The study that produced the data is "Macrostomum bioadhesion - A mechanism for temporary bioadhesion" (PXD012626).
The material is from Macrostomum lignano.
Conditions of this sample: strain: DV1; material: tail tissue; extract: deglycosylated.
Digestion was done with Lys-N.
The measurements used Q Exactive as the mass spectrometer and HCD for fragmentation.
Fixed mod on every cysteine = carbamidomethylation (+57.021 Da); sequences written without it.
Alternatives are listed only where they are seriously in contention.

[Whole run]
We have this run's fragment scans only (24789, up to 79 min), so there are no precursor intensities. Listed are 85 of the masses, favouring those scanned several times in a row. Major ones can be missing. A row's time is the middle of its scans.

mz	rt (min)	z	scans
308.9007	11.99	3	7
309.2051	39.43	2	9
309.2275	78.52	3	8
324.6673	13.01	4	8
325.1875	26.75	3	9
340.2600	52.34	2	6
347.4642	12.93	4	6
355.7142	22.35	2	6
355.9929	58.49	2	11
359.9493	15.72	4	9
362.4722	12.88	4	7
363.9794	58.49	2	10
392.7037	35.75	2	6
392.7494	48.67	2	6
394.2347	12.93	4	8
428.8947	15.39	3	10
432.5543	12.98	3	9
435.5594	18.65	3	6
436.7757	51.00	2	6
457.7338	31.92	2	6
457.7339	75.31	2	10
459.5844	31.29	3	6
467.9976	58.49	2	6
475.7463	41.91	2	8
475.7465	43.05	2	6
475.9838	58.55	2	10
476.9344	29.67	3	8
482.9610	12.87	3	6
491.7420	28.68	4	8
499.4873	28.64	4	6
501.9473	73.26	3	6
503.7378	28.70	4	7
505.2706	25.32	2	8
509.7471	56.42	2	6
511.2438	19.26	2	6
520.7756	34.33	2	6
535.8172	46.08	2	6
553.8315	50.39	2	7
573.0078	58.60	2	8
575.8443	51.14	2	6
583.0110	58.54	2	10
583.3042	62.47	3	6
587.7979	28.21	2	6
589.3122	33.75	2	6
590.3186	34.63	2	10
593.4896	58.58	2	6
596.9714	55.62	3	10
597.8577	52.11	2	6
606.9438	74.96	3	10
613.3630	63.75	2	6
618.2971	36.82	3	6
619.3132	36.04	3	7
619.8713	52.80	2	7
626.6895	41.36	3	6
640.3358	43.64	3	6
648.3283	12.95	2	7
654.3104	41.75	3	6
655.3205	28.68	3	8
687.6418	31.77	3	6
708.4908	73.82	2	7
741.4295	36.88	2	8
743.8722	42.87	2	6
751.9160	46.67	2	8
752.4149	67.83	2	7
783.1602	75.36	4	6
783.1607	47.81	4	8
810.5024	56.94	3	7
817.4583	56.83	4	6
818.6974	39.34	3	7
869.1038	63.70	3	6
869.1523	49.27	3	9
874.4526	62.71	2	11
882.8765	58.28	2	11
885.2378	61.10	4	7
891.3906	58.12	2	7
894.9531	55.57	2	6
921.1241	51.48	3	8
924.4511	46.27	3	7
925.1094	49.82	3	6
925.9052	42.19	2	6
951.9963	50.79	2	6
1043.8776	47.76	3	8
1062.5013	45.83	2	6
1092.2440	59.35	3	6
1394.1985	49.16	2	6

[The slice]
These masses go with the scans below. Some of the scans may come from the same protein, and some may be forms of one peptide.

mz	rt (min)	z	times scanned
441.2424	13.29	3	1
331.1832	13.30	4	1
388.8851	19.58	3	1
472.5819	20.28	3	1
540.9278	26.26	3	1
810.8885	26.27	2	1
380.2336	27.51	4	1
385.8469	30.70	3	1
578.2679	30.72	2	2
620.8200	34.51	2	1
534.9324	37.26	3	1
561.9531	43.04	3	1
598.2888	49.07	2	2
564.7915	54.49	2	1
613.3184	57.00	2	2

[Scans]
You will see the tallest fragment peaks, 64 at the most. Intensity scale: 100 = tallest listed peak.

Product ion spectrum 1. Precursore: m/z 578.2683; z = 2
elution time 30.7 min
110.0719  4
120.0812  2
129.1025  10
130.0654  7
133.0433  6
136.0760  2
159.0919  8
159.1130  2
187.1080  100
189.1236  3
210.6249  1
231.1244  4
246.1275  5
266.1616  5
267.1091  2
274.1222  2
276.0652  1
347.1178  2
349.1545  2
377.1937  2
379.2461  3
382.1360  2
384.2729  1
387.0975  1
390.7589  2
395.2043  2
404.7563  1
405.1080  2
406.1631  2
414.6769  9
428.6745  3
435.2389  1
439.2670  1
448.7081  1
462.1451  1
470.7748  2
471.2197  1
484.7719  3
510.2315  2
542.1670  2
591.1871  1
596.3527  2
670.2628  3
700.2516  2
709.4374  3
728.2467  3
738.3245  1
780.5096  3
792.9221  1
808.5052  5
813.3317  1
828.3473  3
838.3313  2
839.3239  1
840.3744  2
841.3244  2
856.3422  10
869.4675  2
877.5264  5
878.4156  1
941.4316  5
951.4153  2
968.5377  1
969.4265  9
Putative peptide: KHEDCWIPA (very high, 99%)
Ions assigned: 187.1080 [y2]; 266.1616 [b2]; 395.2043 [b3]; 510.2315 [b4]; 670.2628 [b5]; 856.3422 [b6]; 428.6745 [b6++]; 969.4265 [b7]; 377.1937 [b3-H2O]; 838.3313 [b6-H2O]; 951.4153 [b7-H2O]; 828.3473 [a6]; 941.4316 [a7]; 267.1091 [internal HE]; 276.0652 [internal DC]; 347.1178 [internal CW]; 382.1360 [internal HED]; 387.0975 [internal EDC-H2O]; 405.1080 [internal EDC]; 462.1451 [internal DCW]; 542.1670 [internal HEDC]; 591.1871 [internal EDCW]; 110.0719 [imm. H]; 133.0433 [imm. C(cam)]; 159.0919 [imm. W]

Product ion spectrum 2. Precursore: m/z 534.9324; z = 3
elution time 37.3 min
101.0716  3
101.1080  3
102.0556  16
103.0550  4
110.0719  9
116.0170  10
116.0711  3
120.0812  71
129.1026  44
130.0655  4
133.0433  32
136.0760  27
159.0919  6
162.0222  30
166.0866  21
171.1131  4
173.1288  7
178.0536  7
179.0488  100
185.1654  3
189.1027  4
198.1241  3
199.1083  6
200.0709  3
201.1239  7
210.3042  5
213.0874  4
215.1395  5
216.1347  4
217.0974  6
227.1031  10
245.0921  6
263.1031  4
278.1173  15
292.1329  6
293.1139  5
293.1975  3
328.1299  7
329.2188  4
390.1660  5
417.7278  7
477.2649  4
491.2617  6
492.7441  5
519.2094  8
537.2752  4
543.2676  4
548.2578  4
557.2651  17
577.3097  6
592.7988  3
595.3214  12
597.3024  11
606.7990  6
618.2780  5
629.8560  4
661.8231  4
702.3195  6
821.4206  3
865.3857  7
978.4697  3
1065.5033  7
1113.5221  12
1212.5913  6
Putative peptide: KEHSIPEYEVLVC (very high, 99%)
Ions assigned: 179.0488 [y1]; 278.1173 [y2]; 595.3214 [b5]; 821.4206 [b7]; 492.7441 [b8++]; 1113.5221 [b9]; 557.2651 [b9++]; 1212.5913 [b10]; 606.7990 [b10++]; 189.1027 [b3-H2O++]; 577.3097 [b5-H2O]; 548.2578 [b9-H2O++]; 101.1080 [a1]; 390.1660 [internal PEY]; 519.2094 [internal PEYE]; 618.2780 [internal PEYEV]; 102.0556 [imm. E]; 110.0719 [imm. H]; 133.0433 [imm. C(cam)]; 136.0760 [imm. Y]

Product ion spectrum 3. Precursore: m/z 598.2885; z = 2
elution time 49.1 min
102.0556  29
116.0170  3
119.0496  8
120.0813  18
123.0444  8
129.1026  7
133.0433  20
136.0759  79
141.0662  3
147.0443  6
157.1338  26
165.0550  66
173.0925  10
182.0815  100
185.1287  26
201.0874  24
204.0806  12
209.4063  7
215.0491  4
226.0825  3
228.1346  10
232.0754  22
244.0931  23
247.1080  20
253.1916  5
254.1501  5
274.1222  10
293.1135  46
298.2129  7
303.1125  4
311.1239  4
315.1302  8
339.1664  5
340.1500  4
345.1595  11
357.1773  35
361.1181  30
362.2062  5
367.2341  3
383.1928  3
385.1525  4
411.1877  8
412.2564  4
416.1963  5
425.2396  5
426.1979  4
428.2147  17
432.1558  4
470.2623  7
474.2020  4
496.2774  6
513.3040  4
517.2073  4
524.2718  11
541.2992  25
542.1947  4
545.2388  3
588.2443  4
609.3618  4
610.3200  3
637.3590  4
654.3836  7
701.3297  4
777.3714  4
Putative peptide: unassigned

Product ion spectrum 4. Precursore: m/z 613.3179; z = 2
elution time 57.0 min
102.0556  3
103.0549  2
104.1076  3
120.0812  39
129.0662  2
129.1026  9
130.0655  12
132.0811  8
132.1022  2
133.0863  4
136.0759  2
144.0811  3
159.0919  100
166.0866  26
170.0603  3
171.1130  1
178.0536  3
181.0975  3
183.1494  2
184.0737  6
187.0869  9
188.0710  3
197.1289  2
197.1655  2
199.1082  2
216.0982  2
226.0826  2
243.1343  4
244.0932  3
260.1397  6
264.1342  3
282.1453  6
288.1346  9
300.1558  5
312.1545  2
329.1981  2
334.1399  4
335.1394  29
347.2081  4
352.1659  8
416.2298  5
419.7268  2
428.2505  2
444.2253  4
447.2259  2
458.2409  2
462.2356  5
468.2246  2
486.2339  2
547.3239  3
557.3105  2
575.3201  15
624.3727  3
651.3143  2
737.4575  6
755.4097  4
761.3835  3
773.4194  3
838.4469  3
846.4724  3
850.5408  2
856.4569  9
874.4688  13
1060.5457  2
Putative peptide: KAFDLPTTWF (very high, 99%)
Ions assigned: 166.0866 [y1]; 352.1659 [y2]; 651.3143 [y5]; 347.2081 [b3]; 462.2356 [b4]; 575.3201 [b5]; 773.4194 [b7]; 874.4688 [b8]; 1060.5457 [b9]; 329.1981 [b3-H2O]; 444.2253 [b4-H2O]; 557.3105 [b5-H2O]; 755.4097 [b7-H2O]; 856.4569 [b8-H2O]; 547.3239 [a5]; 846.4724 [a8]; 171.1130 [internal PT-CO]; 181.0975 [internal PT-H2O]; 199.1082 [internal PT]; 260.1397 [internal TW-CO]; 282.1453 [internal PTT-H2O]; 288.1346 [internal TW]; 300.1558 [internal PTT]; 334.1399 [internal AFD]; 447.2259 [internal AFDL]; 486.2339 [internal PTTW]; 120.0812 [imm. F]; 159.0919 [imm. W]

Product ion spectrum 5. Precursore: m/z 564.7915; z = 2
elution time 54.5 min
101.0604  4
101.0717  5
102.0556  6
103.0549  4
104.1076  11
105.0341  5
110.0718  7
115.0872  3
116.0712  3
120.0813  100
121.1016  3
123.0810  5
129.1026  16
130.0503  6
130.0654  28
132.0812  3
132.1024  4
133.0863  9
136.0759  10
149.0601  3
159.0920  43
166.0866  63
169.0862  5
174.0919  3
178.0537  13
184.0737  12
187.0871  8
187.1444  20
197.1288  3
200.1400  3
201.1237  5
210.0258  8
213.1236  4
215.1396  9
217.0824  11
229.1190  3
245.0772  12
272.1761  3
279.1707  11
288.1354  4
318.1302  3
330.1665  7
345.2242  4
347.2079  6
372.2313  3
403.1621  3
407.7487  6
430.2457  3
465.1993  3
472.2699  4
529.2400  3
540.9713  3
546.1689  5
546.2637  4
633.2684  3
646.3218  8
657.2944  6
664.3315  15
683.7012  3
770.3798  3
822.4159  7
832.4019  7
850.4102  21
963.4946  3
Putative peptide: KAFTDTWLF (very high, 99%)
Ions assigned: 166.0866 [y1]; 279.1707 [y2]; 200.1400 [b2]; 347.2079 [b3]; 664.3315 [b6]; 850.4102 [b7]; 963.4946 [b8]; 430.2457 [b4-H2O]; 646.3218 [b6-H2O]; 832.4019 [b7-H2O]; 822.4159 [a7]; 217.0824 [internal TD]; 288.1354 [internal TW]; 318.1302 [internal TDT]; 403.1621 [internal DTW]; 465.1993 [internal FTDT]; 120.0813 [imm. F]; 159.0920 [imm. W]

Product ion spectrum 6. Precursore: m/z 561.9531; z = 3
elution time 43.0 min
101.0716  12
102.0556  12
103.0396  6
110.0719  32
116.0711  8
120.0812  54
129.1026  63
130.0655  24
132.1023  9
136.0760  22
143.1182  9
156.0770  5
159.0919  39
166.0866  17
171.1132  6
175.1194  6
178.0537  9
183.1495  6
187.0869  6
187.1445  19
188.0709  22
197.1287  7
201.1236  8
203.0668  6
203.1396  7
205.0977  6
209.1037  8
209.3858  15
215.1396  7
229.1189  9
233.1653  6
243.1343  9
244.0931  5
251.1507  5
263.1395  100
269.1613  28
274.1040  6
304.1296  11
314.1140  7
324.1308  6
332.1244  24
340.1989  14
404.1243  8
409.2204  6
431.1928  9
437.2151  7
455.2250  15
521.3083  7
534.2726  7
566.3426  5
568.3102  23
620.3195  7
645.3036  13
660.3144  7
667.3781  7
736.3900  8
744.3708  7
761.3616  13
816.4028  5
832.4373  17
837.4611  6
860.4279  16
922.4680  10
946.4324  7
Putative peptide: KICDQVSDAVLDAHL (very high, 99%)
Ions assigned: 132.1023 [y1]; 269.1613 [y2]; 340.1989 [y3]; 455.2250 [y4]; 568.3102 [y5]; 667.3781 [y6]; 645.3036 [b5]; 744.3708 [b6]; 946.4324 [b8]; 251.1507 [y2-H2O]; 437.2151 [y4-H2O]; 922.4680 [y9-H2O]; 101.0716 [imm. Q]; 110.0719 [imm. H]

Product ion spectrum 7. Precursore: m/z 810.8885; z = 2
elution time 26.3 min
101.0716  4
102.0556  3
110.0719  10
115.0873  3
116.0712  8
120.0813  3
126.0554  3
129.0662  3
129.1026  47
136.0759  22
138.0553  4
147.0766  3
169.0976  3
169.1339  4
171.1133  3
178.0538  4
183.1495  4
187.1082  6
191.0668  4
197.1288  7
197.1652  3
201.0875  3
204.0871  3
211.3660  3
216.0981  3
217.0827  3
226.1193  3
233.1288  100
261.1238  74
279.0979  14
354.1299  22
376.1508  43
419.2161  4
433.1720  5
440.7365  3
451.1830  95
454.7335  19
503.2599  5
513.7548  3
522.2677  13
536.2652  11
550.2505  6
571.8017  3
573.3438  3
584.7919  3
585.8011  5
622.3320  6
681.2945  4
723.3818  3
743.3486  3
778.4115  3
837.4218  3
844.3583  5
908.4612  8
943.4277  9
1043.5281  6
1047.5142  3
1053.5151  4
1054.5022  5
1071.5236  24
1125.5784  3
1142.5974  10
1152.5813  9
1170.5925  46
Putative peptide: KVAEGHTNAYVPYDG (very high, 99%)
Ions assigned: 191.0668 [y2]; 354.1299 [y3]; 451.1830 [y4]; 550.2505 [y5]; 622.3320 [b6]; 723.3818 [b7]; 837.4218 [b8]; 419.2161 [b8++]; 908.4612 [b9]; 454.7335 [b9++]; 1071.5236 [b10]; 536.2652 [b10++]; 1170.5925 [b11]; 585.8011 [b11++]; 433.1720 [y4-H2O]; 1053.5151 [b10-H2O]; 1054.5022 [b10-NH3]; 1152.5813 [b11-H2O]; 1043.5281 [a10]; 1142.5974 [a11]; 169.1339 [internal VP-CO]; 171.1133 [internal VA]; 197.1288 [internal VP]; 201.0875 [internal AE]; 216.0981 [internal TN]; 233.1288 [internal PY-CO]; 261.1238 [internal PY]; 279.0979 [internal YD]; 376.1508 [internal PYD]; 102.0556 [imm. E]; 110.0719 [imm. H]; 136.0759 [imm. Y]

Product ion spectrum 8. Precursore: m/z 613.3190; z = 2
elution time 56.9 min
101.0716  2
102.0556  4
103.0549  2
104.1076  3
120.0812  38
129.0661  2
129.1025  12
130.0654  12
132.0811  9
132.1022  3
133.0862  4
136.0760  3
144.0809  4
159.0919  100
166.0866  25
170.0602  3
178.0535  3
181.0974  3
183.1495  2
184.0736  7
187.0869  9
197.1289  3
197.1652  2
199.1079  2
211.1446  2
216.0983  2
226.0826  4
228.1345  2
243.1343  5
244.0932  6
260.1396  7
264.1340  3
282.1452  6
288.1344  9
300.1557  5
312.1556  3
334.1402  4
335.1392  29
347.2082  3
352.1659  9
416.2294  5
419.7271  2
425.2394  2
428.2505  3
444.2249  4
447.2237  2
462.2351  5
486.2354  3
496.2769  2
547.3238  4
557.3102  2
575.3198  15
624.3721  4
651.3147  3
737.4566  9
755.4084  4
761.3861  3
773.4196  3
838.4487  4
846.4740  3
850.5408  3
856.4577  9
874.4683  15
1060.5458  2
Same precursor as scan 4 and at about the same time. Shared peaks include scan 4's b4, b5, b7, b8, b9, y1, y2 and y5.
Putative peptide: KAFDLPTTWF (very high, 99%)
Ions assigned: 166.0866 [y1]; 352.1659 [y2]; 651.3147 [y5]; 347.2082 [b3]; 462.2351 [b4]; 575.3198 [b5]; 773.4196 [b7]; 874.4683 [b8]; 1060.5458 [b9]; 444.2249 [b4-H2O]; 557.3102 [b5-H2O]; 755.4084 [b7-H2O]; 856.4577 [b8-H2O]; 547.3238 [a5]; 846.4740 [a8]; 181.0974 [internal PT-H2O]; 183.1495 [internal LP-CO]; 199.1079 [internal PT]; 211.1446 [internal LP]; 260.1396 [internal TW-CO]; 282.1452 [internal PTT-H2O]; 288.1344 [internal TW]; 300.1557 [internal PTT]; 334.1402 [internal AFD]; 447.2237 [internal AFDL]; 486.2354 [internal PTTW]; 120.0812 [imm. F]; 159.0919 [imm. W]

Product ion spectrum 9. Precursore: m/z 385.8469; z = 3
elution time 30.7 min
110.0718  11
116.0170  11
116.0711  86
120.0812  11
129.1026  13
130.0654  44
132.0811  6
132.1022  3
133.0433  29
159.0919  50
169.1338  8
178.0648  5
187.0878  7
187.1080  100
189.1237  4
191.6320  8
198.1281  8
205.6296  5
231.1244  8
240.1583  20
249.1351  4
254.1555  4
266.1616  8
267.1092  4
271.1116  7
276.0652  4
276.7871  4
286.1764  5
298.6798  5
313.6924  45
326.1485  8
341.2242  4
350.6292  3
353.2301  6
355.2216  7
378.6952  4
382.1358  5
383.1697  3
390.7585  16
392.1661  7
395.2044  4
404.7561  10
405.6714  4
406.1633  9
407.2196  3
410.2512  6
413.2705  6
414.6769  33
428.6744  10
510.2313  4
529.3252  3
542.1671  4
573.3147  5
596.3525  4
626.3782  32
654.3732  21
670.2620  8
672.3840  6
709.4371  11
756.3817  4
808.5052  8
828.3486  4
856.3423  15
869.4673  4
Same neutral mass as scan 1, at another charge and at about the same time. Recurring here: scan 1's b2, b3, b4, b5, b6, b6++ and y2.
Putative peptide: KHEDCWIPA (very high, 99%)
Ions assigned: 187.1080 [y2]; 266.1616 [b2]; 395.2044 [b3]; 510.2313 [b4]; 670.2620 [b5]; 856.3423 [b6]; 428.6744 [b6++]; 249.1351 [b2-NH3]; 828.3486 [a6]; 382.1358 [internal HED]; 542.1671 [internal HEDC]; 110.0718 [imm. H]; 133.0433 [imm. C(cam)]; 159.0919 [imm. W]

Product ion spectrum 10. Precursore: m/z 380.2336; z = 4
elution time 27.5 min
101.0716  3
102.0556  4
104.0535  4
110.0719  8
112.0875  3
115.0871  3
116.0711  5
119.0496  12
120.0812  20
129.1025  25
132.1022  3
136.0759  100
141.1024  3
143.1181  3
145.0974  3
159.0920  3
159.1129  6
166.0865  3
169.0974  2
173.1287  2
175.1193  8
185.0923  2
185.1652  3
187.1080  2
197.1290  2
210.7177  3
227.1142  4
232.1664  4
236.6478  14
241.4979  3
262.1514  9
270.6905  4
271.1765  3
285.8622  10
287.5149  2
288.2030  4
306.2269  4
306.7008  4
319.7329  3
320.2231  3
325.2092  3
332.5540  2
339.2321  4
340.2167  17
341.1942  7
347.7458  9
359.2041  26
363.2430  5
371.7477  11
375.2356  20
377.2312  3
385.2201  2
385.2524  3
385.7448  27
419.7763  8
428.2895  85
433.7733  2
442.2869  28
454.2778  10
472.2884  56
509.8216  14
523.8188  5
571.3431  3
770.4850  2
Putative peptide: KRVRVMLYPSRI (very high, 99%)
Ions assigned: 132.1022 [y1]; 288.2030 [y2]; 375.2356 [y3]; 472.2884 [y4]; 236.6478 [y4++]; 270.6905 [b4++]; 320.2231 [b5++]; 770.4850 [b6]; 385.7448 [b6++]; 442.2869 [b7++]; 523.8188 [b8++]; 271.1765 [y2-NH3]; 454.2778 [y4-H2O]; 377.2312 [b6-NH3++]; 433.7733 [b7-NH3++]; 185.0923 [internal PS]; 341.1942 [internal PSR]; 104.0535 [imm. M]; 112.0875 [imm. R-NH3]; 136.0759 [imm. Y]

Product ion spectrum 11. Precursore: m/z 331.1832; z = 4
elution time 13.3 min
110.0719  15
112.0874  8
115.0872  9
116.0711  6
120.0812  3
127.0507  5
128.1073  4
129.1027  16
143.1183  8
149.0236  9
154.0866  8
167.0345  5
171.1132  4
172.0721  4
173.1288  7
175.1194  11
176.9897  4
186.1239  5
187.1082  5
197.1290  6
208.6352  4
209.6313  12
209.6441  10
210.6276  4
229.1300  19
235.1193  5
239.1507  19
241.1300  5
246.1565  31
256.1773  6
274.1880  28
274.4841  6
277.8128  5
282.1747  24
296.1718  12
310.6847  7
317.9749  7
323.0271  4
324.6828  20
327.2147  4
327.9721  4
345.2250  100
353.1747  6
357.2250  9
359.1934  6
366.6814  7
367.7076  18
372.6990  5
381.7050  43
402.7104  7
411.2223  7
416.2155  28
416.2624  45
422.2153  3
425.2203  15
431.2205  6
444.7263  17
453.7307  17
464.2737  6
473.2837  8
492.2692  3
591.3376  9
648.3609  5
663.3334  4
Putative peptide: VTRPHGNSGAVRA (very high, 98%)
Ions assigned: 246.1565 [y2]; 345.2250 [y3]; 416.2624 [y4]; 208.6352 [y4++]; 473.2837 [y5]; 357.2250 [b3]; 591.3376 [b5]; 296.1718 [b5++]; 648.3609 [b6]; 324.6828 [b6++]; 381.7050 [b7++]; 425.2203 [b8++]; 453.7307 [b9++]; 229.1300 [y2-NH3]; 327.2147 [y3-H2O]; 372.6990 [b7-H2O++]; 416.2155 [b8-H2O++]; 444.7263 [b9-H2O++]; 173.1288 [a2]; 143.1183 [internal AV-CO]; 171.1132 [internal AV]; 172.0721 [internal GN]; 235.1193 [internal PH]; 256.1773 [internal VR]; 492.2692 [internal TRPH]; 110.0719 [imm. H]; 112.0874 [imm. R-NH3]

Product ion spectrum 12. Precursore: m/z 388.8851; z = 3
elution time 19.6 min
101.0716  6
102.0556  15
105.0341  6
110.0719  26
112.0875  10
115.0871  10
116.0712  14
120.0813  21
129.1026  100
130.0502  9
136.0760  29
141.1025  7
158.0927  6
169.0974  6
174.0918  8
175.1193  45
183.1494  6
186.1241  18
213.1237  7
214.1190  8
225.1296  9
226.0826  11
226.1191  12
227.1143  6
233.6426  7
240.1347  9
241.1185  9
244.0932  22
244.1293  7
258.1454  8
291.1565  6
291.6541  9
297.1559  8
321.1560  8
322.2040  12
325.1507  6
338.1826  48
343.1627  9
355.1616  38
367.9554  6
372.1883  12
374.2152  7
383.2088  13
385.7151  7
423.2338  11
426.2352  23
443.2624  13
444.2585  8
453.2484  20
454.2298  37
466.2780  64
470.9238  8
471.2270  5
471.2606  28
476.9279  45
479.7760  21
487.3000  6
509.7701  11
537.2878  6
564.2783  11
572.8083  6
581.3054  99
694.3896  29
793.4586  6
Putative peptide: KENVIDKYR (very high, 99%)
Ions assigned: 175.1193 [y1]; 338.1826 [y2]; 466.2780 [y3]; 233.6426 [y3++]; 581.3054 [y4]; 291.1565 [y4++]; 694.3896 [y5]; 793.4586 [y6]; 258.1454 [b2]; 372.1883 [b3]; 471.2606 [b4]; 158.0927 [y1-NH3]; 321.1560 [y2-NH3]; 225.1296 [y3-NH3++]; 564.2783 [y4-NH3]; 509.7701 [y8-H2O++]; 240.1347 [b2-H2O]; 241.1185 [b2-NH3]; 355.1616 [b3-NH3]; 453.2484 [b4-H2O]; 454.2298 [b4-NH3]; 443.2624 [a4]; 383.2088 [parent-NH3+++]; 186.1241 [internal NV-CO]; 214.1190 [internal NV]; 226.0826 [internal EN-H2O]; 244.0932 [internal EN]; 244.1293 [internal DK]; 325.1507 [internal ENV-H2O]; 343.1627 [internal ENV]; 102.0556 [imm. E]; 112.0875 [imm. R-NH3]; 136.0760 [imm. Y]

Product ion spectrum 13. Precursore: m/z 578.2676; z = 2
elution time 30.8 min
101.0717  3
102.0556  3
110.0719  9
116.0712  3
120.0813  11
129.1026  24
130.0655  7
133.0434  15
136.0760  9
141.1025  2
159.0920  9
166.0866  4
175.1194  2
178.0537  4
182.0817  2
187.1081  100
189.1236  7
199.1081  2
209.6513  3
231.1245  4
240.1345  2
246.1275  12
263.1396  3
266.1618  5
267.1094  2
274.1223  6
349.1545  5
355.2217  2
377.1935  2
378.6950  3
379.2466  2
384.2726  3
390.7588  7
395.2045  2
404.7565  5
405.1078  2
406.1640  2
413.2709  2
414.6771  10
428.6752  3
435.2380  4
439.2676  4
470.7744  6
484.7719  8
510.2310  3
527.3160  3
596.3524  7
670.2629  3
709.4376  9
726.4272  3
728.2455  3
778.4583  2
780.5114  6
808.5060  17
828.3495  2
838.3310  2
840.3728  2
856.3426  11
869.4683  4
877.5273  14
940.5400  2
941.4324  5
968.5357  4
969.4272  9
The same precursor as scan 1 and at about the same time. Recurring here: that scan's b2, b3, b4, b5, b6, b6++, b7 and y2.
Putative peptide: KHEDCWIPA (very high, 99%)
Ions assigned: 187.1081 [y2]; 266.1618 [b2]; 395.2045 [b3]; 510.2310 [b4]; 670.2629 [b5]; 856.3426 [b6]; 428.6752 [b6++]; 969.4272 [b7]; 377.1935 [b3-H2O]; 838.3310 [b6-H2O]; 828.3495 [a6]; 941.4324 [a7]; 405.1078 [internal EDC]; 102.0556 [imm. E]; 110.0719 [imm. H]; 133.0434 [imm. C(cam)]; 159.0920 [imm. W]

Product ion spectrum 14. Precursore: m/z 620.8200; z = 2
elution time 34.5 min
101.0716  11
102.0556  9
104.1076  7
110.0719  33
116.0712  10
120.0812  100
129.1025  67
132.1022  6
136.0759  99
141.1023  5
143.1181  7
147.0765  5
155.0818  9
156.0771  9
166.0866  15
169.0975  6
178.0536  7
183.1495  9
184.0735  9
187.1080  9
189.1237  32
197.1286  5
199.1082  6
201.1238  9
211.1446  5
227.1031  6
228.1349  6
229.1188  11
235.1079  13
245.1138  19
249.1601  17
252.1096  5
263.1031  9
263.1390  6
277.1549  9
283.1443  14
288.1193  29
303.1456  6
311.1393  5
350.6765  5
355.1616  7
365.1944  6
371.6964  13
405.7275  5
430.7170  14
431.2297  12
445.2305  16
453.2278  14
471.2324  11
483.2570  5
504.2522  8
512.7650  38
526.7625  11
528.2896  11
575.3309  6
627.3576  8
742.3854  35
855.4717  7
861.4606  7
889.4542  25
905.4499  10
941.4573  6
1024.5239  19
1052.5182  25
Putative peptide: KRQDVDFYLG (high, 85%)
Ions assigned: 189.1237 [y2]; 528.2896 [b4]; 627.3576 [b5]; 742.3854 [b6]; 371.6964 [b6++]; 889.4542 [b7]; 445.2305 [b7++]; 1052.5182 [b8]; 526.7625 [b8++]; 861.4606 [a7]; 1024.5239 [a8]; 101.0716 [imm. Q]; 120.0812 [imm. F]; 136.0759 [imm. Y]

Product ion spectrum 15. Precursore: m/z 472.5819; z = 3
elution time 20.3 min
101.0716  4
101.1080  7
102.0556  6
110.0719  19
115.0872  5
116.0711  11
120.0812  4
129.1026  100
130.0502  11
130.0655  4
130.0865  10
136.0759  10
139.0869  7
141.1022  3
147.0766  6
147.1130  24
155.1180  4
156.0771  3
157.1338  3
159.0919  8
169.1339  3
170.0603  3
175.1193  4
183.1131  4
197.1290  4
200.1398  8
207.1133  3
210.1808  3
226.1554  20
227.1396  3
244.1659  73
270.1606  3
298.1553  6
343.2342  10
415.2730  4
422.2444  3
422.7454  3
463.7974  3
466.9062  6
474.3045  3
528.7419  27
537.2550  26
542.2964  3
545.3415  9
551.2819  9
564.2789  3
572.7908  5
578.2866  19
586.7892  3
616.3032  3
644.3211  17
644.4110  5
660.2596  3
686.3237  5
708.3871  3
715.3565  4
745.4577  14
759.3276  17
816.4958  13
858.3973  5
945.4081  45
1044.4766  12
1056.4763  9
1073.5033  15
Putative peptide: KWVREDSGDVPK (high, 90%)
Ions assigned: 147.1130 [y1]; 244.1659 [y2]; 343.2342 [y3]; 551.2819 [y10++]; 644.3211 [y11++]; 1073.5033 [b9]; 537.2550 [b9++]; 586.7892 [b10++]; 129.1026 [y1-H2O]; 130.0865 [y1-NH3]; 226.1554 [y2-H2O]; 227.1396 [y2-NH3]; 298.1553 [b2-NH3]; 1056.4763 [b9-NH3]; 528.7419 [b9-NH3++]; 101.1080 [a1]; 466.9062 [parent-NH3+++]; 102.0556 [imm. E]; 159.0919 [imm. W]

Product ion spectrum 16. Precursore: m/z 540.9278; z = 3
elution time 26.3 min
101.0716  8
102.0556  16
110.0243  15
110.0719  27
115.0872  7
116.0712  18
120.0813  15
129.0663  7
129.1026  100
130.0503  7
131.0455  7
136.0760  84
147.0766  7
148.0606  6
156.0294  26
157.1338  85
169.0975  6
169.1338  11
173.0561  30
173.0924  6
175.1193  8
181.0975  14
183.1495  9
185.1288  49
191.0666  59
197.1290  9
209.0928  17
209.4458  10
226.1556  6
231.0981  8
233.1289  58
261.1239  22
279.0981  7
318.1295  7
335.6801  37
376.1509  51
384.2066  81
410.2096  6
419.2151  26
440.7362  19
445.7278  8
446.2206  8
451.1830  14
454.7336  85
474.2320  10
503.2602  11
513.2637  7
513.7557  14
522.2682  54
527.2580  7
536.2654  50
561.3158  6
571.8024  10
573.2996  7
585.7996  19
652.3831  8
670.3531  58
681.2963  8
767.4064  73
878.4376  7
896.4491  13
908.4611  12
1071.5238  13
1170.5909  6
Same neutral mass as scan 7, at another charge and at about the same time. Shared peaks include that scan's b9, b9++, b10, b10++, b11, b11++, y2 and y4.
Putative peptide: KVAEGHTNAYVPYDG (high, 90%)
Ions assigned: 191.0666 [y2]; 451.1830 [y4]; 419.2151 [b8++]; 908.4611 [b9]; 454.7336 [b9++]; 1071.5238 [b10]; 536.2654 [b10++]; 1170.5909 [b11]; 585.7996 [b11++]; 173.0561 [y2-H2O]; 410.2096 [b8-H2O++]; 445.7278 [b9-H2O++]; 446.2206 [b9-NH3++]; 527.2580 [b10-H2O++]; 376.1509 [internal PYD]; 102.0556 [imm. E]; 110.0719 [imm. H]; 136.0760 [imm. Y]

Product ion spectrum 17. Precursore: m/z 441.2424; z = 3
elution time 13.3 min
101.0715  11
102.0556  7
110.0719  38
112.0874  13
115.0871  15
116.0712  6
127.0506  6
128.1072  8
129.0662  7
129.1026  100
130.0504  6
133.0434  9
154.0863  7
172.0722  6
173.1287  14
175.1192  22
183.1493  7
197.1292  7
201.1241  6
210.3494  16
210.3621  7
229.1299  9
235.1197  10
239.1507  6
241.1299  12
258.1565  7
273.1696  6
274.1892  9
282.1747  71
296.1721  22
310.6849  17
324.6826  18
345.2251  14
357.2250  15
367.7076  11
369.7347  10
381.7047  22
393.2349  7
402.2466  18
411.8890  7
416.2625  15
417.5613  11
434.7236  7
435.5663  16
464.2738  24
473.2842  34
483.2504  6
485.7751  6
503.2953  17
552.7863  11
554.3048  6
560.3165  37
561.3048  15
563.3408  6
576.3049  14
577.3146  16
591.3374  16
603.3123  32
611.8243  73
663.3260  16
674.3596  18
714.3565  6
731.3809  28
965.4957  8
The same neutral mass as scan 11, in a different charge state and at about the same time. Recurring here: scan 11's b3, b5, b5++, b6++, b7++, y3, y4 and y5.
Putative peptide: VTRPHGNSGAVRA (very high, 99%)
Ions assigned: 345.2251 [y3]; 416.2625 [y4]; 473.2842 [y5]; 560.3165 [y6]; 674.3596 [y7]; 731.3809 [y8]; 434.7236 [y9++]; 965.4957 [y10]; 483.2504 [y10++]; 561.3048 [y11++]; 611.8243 [y12++]; 201.1241 [b2]; 357.2250 [b3]; 591.3374 [b5]; 296.1721 [b5++]; 324.6826 [b6++]; 381.7047 [b7++]; 229.1299 [y2-NH3]; 714.3565 [y8-NH3]; 552.7863 [y11-NH3++]; 603.3123 [y12-NH3++]; 173.1287 [a2]; 563.3408 [a5]; 435.5663 [parent-NH3+++]; 101.0715 [internal GA-CO]; 129.0662 [internal GA]; 172.0722 [internal GN]; 235.1197 [internal PH]; 258.1565 [internal TR]; 110.0719 [imm. H]; 112.0874 [imm. R-NH3]

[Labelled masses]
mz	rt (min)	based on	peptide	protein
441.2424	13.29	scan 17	VTRPHGNSGAVRA	Large ribosomal subunit protein eL33 (A0A267EE04)
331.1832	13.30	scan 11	VTRPHGNSGAVRA	Large ribosomal subunit protein eL33 (A0A267EE04)
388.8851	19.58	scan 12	KENVIDKYR	Ras-related protein Rab (A0A1I8HA39)
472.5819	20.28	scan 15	KWVREDSGDVPK	DUF3421 domain-containing protein (A0A1I8HE36)
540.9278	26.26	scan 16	KVAEGHTNAYVPYDG	DUF3421 domain-containing protein (A0A1I8HE36)
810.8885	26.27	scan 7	KVAEGHTNAYVPYDG	DUF3421 domain-containing protein (A0A1I8HE36)
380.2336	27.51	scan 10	KRVRVMLYPSRI	Large ribosomal subunit protein eL33 (A0A267EE04)
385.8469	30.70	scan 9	KHEDCWIPA	DUF3421 domain-containing protein (A0A1I8HE36)
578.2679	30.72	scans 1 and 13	KHEDCWIPA	DUF3421 domain-containing protein (A0A1I8HE36)
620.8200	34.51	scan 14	KRQDVDFYLG	Large ribosomal subunit protein eL33 (A0A267EE04)
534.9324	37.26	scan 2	KEHSIPEYEVLVC	DUF3421 domain-containing protein (A0A1I8HE36)
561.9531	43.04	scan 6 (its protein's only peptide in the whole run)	KICDQVSDAVLDAHL	S-adenosylmethionine synthase (A0A267EMZ1) (rests on one peptide)
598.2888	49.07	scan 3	not assigned	-
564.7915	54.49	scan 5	KAFTDTWLF	Ras-related protein Rab (A0A1I8HA39)
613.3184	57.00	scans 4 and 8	KAFDLPTTWF	Ras-related protein Rab (A0A1I8HA39)

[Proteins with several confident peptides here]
- Scans 1, 2, 7, 9, 13, 15 and 16: 4 peptides of DUF3421 domain-containing protein (A0A1I8HE36). These scans cover residues 43-79 and 90-101 of its 159 residues.
- Scans 4, 5, 8 and 12: 3 peptides of Ras-related protein Rab (A0A1I8HA39). These scans cover residues 21-48 of its 381 residues.
- Scans 10, 11, 14 and 17: 3 peptides of Large ribosomal subunit protein eL33 (BOX15_Mlig033121g1, A0A267EE04). These scans cover residues 59-68, 100-112 and 125-136 of its 136 residues.